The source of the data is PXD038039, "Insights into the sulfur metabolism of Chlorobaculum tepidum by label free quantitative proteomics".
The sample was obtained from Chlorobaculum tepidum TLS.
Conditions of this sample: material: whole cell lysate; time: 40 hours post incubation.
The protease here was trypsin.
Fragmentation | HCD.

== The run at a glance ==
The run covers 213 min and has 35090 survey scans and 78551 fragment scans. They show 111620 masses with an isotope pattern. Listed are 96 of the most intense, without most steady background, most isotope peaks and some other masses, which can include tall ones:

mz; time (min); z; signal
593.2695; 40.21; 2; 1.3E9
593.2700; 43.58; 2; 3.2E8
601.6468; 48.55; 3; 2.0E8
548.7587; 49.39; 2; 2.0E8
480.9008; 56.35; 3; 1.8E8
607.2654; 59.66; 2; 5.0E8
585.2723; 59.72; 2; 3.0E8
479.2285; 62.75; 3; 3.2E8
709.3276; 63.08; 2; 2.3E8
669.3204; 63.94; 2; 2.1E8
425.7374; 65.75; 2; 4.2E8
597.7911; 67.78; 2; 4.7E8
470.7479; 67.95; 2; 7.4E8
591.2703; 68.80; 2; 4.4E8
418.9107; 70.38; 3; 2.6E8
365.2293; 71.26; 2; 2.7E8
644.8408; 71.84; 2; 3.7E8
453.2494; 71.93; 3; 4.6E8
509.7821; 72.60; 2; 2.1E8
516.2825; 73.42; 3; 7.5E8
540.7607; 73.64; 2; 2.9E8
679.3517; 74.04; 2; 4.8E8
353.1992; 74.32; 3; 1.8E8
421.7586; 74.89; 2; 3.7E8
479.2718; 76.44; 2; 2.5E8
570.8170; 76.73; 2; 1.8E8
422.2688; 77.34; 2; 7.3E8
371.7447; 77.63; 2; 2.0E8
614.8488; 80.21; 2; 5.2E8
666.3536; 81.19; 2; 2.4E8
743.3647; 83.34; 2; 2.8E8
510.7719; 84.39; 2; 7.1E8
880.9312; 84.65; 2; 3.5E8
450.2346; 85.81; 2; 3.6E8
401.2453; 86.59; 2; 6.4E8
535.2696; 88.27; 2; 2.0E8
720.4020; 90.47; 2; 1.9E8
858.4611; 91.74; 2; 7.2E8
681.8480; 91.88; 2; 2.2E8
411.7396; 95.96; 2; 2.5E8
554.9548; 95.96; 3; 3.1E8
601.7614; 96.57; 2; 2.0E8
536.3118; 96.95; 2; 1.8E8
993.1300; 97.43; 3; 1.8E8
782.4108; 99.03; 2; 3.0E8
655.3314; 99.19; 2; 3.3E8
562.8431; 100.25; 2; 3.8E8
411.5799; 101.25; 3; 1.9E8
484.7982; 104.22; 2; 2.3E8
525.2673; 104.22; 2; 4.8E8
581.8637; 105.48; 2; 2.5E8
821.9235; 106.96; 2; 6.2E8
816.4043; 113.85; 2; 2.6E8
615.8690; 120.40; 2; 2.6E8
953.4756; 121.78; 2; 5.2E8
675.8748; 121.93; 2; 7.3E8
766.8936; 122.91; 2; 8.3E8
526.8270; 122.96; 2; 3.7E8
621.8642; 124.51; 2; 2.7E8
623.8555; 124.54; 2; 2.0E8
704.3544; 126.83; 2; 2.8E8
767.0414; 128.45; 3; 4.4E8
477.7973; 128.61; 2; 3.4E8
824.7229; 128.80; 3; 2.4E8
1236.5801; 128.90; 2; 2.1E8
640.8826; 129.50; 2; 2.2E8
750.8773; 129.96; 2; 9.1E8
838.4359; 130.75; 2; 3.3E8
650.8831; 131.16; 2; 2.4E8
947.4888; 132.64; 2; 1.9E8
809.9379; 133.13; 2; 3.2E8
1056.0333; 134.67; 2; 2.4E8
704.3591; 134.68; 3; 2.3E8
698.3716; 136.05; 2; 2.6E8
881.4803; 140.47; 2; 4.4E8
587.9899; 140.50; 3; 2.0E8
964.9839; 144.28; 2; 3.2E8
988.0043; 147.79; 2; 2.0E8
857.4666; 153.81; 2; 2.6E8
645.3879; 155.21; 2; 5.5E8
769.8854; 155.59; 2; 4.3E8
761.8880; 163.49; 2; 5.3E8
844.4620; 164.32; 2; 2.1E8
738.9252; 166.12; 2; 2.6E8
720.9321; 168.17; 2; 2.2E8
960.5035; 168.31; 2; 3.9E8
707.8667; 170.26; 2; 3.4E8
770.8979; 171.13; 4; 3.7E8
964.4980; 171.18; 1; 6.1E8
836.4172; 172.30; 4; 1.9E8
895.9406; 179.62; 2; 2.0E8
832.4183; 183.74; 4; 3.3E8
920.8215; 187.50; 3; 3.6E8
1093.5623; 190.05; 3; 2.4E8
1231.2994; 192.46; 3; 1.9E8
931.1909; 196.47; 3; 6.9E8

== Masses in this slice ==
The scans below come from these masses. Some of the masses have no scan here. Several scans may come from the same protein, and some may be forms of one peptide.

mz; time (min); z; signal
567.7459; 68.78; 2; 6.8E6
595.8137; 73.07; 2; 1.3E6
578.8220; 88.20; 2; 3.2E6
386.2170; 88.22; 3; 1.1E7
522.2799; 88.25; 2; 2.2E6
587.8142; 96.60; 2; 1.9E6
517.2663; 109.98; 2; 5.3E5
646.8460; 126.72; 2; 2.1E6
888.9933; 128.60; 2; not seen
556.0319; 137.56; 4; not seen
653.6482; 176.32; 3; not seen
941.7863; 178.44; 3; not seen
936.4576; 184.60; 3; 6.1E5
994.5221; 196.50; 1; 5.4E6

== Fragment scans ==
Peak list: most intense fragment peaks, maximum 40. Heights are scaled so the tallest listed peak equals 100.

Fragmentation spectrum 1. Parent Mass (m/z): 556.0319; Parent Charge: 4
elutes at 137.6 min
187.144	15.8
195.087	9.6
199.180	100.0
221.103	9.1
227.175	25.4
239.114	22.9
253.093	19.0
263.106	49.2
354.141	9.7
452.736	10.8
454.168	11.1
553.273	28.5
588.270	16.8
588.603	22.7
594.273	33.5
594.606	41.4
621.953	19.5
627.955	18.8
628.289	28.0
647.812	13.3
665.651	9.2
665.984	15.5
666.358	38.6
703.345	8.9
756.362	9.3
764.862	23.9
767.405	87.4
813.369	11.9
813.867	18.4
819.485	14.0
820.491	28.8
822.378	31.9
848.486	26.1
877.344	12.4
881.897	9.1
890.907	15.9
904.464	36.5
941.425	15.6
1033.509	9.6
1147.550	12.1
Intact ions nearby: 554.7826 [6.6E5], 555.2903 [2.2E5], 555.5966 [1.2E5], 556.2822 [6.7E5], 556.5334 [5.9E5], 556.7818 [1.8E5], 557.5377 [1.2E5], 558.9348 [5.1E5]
Potential peptides: {"LLITHDSFFNEHTLYQSR": "confident, 99%"}
From: Arginine--tRNA ligase (argS, Q8KGF3)
Peak annotations: a2 199.180, internal-TH-18 221.103, b2 227.175, internal-TH 239.114, internal-HD 253.093, internal-THD 354.141, y7(2+) 452.736, y4 553.273, y14(3+) 594.273, y14(3+) iso1 594.606, y15(3+) 627.955, y15(3+) iso1 628.289, y10(2+) 647.812, y16(3+) 665.651, y16(3+) iso1 665.984, y5 666.358, y17(3+) 703.345, y12(2+) 764.862, y6 767.405, y13-18(2+) 813.369, y13-17(2+) 813.867, y13(2+) 822.378, y14-18(2+) 881.897, y14(2+) 890.907, y7 904.464, y15(2+) 941.425, y8 1033.509, y9 1147.550

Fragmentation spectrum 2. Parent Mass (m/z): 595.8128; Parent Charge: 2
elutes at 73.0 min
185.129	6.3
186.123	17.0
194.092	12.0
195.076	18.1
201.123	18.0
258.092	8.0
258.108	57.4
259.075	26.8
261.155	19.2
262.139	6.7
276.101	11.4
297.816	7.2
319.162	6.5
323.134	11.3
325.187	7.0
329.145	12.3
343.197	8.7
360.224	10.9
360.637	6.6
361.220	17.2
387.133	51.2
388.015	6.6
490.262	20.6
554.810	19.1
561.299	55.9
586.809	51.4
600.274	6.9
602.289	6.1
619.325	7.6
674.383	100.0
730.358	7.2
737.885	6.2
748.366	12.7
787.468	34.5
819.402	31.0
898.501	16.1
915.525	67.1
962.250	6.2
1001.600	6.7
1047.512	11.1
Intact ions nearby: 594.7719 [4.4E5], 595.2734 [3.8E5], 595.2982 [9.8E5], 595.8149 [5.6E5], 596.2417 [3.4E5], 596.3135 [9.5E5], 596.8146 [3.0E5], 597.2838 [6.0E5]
Potential peptides: {"QM[Oxidation]QILAESVR": "confident, 99%"}
From: Arginine--tRNA ligase (argS, Q8KGF3)
Peak annotations: internal-LA 185.129, b2-18 258.092, b2-17 259.075, b2 276.101, y3 361.220, b3-17 387.133, y4 490.262, y5 561.299, parent-18(2+) 586.809, y6 674.383, y7 787.468, y8-17 898.501, y8 915.525
Likely interfering peptide: AADIAEQMVNK/2 at m/z 595.30, with b3 258.108, y2 261.155, y3 360.224, y5 619.325, y6 748.366, y7 819.402, y9 1047.512

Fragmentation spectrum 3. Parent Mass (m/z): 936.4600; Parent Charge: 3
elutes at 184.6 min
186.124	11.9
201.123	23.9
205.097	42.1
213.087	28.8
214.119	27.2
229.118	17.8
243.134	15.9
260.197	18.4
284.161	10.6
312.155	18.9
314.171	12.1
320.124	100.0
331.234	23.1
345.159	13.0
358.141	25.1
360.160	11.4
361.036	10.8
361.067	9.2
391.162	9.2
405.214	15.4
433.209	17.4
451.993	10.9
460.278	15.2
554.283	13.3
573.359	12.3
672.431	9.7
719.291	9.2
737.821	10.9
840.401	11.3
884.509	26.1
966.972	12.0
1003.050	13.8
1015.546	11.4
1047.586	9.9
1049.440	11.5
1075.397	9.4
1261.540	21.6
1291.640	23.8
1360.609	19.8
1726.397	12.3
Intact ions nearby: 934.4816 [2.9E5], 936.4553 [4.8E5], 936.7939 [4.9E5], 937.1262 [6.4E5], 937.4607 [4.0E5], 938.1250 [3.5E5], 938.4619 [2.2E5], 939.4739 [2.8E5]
Potential peptides: {"GFDLMVNVFGADHIDEYPDVLEALK": "probable, 90%"}
From: Arginine--tRNA ligase (argS, Q8KGF3)
Peak annotations: internal-VN-28 186.124, internal-DL-28 201.123, b2 205.097, internal-PD 213.087, internal-VN 214.119, internal-DL 229.118, internal-LE 243.134, y2 260.197, internal-PDV 312.155, internal-LEA 314.171, b3 320.124, y3 331.234, internal-MVN 345.159, internal-DLM 360.160, internal-FGAD 391.162, a4 405.214, b4 433.209, y4 460.278, internal-PDVLE 554.283, y5 573.359, y6 672.431, y8 884.509, y11 1291.640

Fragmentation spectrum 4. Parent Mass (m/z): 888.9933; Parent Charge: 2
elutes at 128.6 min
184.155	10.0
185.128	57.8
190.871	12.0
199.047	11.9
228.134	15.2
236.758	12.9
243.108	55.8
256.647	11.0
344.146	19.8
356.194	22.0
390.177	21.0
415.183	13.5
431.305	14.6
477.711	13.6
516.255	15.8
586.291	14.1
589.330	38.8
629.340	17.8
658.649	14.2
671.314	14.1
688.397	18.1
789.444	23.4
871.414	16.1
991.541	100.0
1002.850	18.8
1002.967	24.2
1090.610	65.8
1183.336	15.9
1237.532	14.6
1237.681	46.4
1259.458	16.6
Potential peptides: {"IAINQFVTTTVGGQTVK": "probable, 90%"}
From: Arginine--tRNA ligase (argS, Q8KGF3)
Peak annotations: b2 185.128, internal-IN 228.134, internal-NQ 243.108, internal-INQ 356.194, internal-NQF 390.177, y6 589.330, y7 688.397, y8 789.444, y10 991.541, y11 1090.610, y12 1237.681

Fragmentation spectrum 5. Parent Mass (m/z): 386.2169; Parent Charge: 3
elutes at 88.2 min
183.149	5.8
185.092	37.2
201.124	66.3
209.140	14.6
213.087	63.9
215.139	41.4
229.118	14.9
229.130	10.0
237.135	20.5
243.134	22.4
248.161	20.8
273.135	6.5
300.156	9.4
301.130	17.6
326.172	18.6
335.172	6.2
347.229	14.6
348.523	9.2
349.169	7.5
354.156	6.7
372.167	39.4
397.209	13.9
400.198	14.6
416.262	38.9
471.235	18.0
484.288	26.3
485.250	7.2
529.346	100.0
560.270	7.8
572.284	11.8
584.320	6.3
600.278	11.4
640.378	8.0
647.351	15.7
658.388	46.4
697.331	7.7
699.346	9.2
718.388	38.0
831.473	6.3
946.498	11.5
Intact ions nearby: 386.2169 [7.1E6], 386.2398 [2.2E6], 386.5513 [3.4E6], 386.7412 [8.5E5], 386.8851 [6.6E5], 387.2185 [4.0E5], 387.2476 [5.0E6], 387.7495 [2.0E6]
Potential peptides: {"LPDIAYHVTK": "confident, 99%"}
From: Arginine--tRNA ligase (argS, Q8KGF3)
Peak annotations: a2 183.149, y2 248.161, b3 326.172, y3 347.229, y9(3+) 348.523, y4 484.288, y5 647.351, y6 718.388, y7 831.473, y8 946.498

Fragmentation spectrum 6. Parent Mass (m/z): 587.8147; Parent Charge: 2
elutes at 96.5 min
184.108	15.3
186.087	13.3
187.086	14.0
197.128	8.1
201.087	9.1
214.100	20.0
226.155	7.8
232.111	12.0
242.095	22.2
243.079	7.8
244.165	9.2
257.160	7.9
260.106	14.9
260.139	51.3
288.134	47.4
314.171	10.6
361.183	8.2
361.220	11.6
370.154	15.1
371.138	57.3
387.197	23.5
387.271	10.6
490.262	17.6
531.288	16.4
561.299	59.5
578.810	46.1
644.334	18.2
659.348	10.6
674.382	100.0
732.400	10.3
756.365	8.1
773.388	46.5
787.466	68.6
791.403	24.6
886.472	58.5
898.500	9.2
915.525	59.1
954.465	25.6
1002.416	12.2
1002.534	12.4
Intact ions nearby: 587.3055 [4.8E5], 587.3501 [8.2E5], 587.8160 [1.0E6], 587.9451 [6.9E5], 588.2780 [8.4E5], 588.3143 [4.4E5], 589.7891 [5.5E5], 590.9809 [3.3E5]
Compared with scan 2, the neutral mass is about 16.00 Da lighter. Recurring here: that scan's y3, y4, y5, y6, y7 and y8. Shifted by that mass: that scan's b2 to 260.106.
Potential peptides: {"QMQILAESVR": "confident, 99%"}
From: Arginine--tRNA ligase (argS, Q8KGF3)
Peak annotations: internal-AE 201.087, a2 232.111, b2-18 242.095, b2-17 243.079, y2-17 257.160, b2 260.106, internal-LAE 314.171, y3 361.220, b3-18 370.154, b3-17 371.138, y4 490.262, y5 561.299, parent-18(2+) 578.810, y6 674.382, y7 787.466, y8-17 898.500, y8 915.525
Likely interfering peptide: TWLNQGLADR/2 at m/z 587.30, with b2 288.134, y3 361.183, y5 531.288, y6 659.348, y7 773.388, y8 886.472

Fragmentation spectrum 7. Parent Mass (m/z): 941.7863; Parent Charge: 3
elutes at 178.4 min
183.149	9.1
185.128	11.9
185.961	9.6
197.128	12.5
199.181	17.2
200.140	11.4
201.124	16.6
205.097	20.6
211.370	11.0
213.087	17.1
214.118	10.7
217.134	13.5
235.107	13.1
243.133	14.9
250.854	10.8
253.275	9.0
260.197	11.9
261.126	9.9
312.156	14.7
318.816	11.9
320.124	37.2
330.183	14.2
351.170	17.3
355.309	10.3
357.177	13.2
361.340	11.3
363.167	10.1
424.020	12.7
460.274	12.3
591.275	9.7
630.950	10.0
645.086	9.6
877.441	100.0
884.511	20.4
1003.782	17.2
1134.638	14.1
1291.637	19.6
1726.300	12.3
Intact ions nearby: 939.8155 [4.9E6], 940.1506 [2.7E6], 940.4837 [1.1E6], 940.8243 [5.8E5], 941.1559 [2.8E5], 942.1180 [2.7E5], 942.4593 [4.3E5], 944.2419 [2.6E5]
Relative to scan 3, this peptide measures about 15.98 Da heavier. The peaks in common include scan 3's b2, b3, y2, y4, y8 and y11.
Potential peptides: {"GFDLM[Oxidation]VNVFGADHIDEYPDVLEALK": "probable, 90%"}
From: Arginine--tRNA ligase (argS, Q8KGF3)
Peak annotations: b2 205.097, y2 260.197, internal-PDV 312.156, b3 320.124, y4 460.274, y8 884.511, y11 1291.637

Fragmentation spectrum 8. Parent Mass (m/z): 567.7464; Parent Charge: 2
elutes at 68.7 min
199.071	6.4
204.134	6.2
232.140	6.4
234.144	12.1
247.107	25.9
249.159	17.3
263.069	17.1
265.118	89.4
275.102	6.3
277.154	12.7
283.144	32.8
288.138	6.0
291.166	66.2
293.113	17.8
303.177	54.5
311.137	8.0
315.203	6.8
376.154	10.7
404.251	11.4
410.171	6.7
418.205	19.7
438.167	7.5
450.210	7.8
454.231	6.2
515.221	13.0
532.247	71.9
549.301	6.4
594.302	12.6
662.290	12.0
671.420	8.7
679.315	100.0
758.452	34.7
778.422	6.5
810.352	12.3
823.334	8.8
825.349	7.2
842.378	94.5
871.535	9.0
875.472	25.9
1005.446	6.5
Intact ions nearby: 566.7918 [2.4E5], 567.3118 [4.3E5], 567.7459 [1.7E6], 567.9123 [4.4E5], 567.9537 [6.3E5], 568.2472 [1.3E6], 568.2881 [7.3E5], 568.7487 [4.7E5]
Potential peptides: {"EYYFNDAGR": "confident, 99%"}
From: Arginine--tRNA ligase (argS, Q8KGF3)
Peak annotations: y2 232.140, a2 265.118, b2-18 275.102, internal-YF-28 283.144, b2 293.113, y3 303.177, internal-YF 311.137, y4 418.205, b3-18 438.167, y5-17 515.221, y5 532.247, y6-17 662.290, y6 679.315, y7-17 825.349, y7 842.378, y8 1005.446
Likely interfering peptide: M[Oxidation]DLSSLRPAK/2 at m/z 567.31, with b2 263.069, y3 315.203, b3 376.154, y6 671.420, y7 758.452, y8 871.535

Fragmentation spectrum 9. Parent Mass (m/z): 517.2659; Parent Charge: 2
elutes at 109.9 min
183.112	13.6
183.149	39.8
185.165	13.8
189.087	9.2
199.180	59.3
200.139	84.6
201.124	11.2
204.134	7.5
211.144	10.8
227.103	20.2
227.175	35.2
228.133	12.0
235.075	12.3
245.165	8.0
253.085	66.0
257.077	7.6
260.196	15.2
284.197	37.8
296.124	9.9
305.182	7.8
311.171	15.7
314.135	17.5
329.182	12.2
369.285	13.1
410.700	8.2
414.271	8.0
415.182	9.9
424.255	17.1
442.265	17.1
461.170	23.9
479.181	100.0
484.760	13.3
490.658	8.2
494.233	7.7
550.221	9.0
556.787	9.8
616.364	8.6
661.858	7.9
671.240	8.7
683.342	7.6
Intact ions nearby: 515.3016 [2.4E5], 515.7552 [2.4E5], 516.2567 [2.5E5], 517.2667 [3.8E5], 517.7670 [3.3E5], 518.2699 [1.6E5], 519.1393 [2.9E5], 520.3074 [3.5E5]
Potential peptides: {"ILGISAPESM[Oxidation]": "confident, 99%"}
From: Arginine--tRNA ligase (argS, Q8KGF3)
Peak annotations: internal-IS-18 183.112, y2-64 189.087, a2 199.180, internal-IS 201.124, internal-PE 227.103, b2 227.175, y2-18 235.075, y2 253.085, b3 284.197, internal-PES-18 296.124, internal-PES 314.135, internal-GISA 329.182, y4-64 415.182, y4-18 461.170, y4 479.181, y5 550.221

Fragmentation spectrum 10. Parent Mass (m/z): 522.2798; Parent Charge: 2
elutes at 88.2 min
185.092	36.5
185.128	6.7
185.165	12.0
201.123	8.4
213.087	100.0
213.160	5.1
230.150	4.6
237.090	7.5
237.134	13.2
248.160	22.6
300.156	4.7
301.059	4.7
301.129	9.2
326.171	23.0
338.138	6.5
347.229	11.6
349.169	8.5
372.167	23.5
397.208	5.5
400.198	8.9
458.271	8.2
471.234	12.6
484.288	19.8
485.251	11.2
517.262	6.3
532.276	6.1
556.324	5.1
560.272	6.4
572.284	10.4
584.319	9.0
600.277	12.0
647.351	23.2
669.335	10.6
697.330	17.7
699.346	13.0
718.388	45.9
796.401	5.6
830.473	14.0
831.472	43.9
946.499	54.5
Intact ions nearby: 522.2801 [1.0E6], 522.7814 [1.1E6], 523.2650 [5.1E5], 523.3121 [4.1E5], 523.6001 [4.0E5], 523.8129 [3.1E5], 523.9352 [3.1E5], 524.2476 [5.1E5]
Relative to scan 5, the neutral mass is about 113.08 Da lighter. The two peak together, so the shorter may have broken off the longer in the ion source. Shared peaks include scan 5's y2, y3, y4, y5, y6, y7 and y8. Moved by the same mass: that scan's b3 to 213.087 (b2 here).
Potential peptides: {"PDIAYHVTK": "confident, 99%"}
From: Arginine--tRNA ligase (argS, Q8KGF3)
Peak annotations: a2 185.092, internal-IA 185.128, internal-VT 201.123, b2 213.087, y2-18 230.150, internal-HV 237.134, y2 248.160, internal-DIA 300.156, internal-YH 301.129, b3 326.171, y3 347.229, b6(2+) 349.169, internal-AYH 372.167, b4 397.208, internal-YHV 400.198, internal-AYHV 471.234, y4 484.288, internal-IAYH 485.251, a5 532.276, b5 560.272, y5 647.351, a6 669.335, b6 697.330, y6 718.388, b7 796.401, y7 831.472, y8 946.499

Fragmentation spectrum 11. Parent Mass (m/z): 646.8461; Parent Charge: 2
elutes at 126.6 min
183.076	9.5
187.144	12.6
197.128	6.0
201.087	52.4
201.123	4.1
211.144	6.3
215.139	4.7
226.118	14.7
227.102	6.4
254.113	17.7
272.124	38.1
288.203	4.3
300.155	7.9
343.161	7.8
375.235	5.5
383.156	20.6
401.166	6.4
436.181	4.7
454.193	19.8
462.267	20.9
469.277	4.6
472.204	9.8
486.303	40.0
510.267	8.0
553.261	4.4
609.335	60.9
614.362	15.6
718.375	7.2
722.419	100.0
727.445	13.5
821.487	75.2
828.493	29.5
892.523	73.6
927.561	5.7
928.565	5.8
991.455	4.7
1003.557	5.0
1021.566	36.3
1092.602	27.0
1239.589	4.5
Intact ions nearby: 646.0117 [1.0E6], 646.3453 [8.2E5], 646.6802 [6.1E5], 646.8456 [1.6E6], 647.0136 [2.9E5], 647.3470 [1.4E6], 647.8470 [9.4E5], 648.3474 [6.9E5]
Potential peptides: {"EAAEAVIFSSIR": "confident, 99%"}
From: Arginine--tRNA ligase (argS, Q8KGF3)
Peak annotations: b2-18 183.076, b2 201.087, internal-SI 201.123, b3-18 254.113, b3 272.124, y2 288.203, internal-EAV 300.155, internal-AAEA 343.161, y3 375.235, b4-18 383.156, b4 401.166, b5-18 454.193, y4 462.267, b5 472.204, b6-18 553.261, y5 609.335, y6 722.419, y7 821.487, y8 892.523, y9-18 1003.557, y9 1021.566, y10 1092.602

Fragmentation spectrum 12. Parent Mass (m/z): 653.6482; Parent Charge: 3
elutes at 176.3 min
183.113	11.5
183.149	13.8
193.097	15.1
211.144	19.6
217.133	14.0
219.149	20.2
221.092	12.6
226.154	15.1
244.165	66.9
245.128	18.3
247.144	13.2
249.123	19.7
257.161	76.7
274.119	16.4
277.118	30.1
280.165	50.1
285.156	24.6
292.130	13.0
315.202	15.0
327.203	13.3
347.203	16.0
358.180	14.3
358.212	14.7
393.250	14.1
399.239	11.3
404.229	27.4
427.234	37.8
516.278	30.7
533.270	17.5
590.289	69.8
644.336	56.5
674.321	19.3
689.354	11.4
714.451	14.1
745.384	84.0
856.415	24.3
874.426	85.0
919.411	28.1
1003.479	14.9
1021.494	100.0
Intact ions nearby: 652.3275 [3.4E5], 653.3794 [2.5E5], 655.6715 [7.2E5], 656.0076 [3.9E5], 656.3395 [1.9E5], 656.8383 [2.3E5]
Potential peptides: {"GNADLLDDLIDDVGADATR": "probable, 90%"}
From: Arginine--tRNA ligase (argS, Q8KGF3)
Peak annotations: y3 347.203, y5 533.270, y6 590.289, y7 689.354, y9 919.411

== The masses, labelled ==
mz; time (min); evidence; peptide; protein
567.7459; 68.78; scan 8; EYYFNDAGR; argS
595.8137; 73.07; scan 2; QM[Oxidation]QILAESVR; argS
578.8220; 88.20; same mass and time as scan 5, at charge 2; LPDIAYHVTK; argS
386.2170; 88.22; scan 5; LPDIAYHVTK; argS
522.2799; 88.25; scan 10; PDIAYHVTK; argS
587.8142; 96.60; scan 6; QMQILAESVR; argS
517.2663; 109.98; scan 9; ILGISAPESM[Oxidation]; argS
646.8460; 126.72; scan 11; EAAEAVIFSSIR; argS
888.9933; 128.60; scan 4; IAINQFVTTTVGGQTVK; argS
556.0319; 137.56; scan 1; LLITHDSFFNEHTLYQSR; argS
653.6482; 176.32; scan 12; GNADLLDDLIDDVGADATR; argS
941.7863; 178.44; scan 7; GFDLM[Oxidation]VNVFGADHIDEYPDVLEALK; argS
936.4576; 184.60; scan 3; GFDLMVNVFGADHIDEYPDVLEALK; argS
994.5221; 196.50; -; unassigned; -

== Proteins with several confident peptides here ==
- Scans 1, 2, 3, 4, 5, 6, 7, 8, 9, 10, 11 and 12: 10 peptides of Arginine--tRNA ligase (argS, Q8KGF3). These scans cover residues 157-175, 224-235, 241-258, 311-320, 324-348, 359-375, 381-399 and 542-551 of its 551 residues.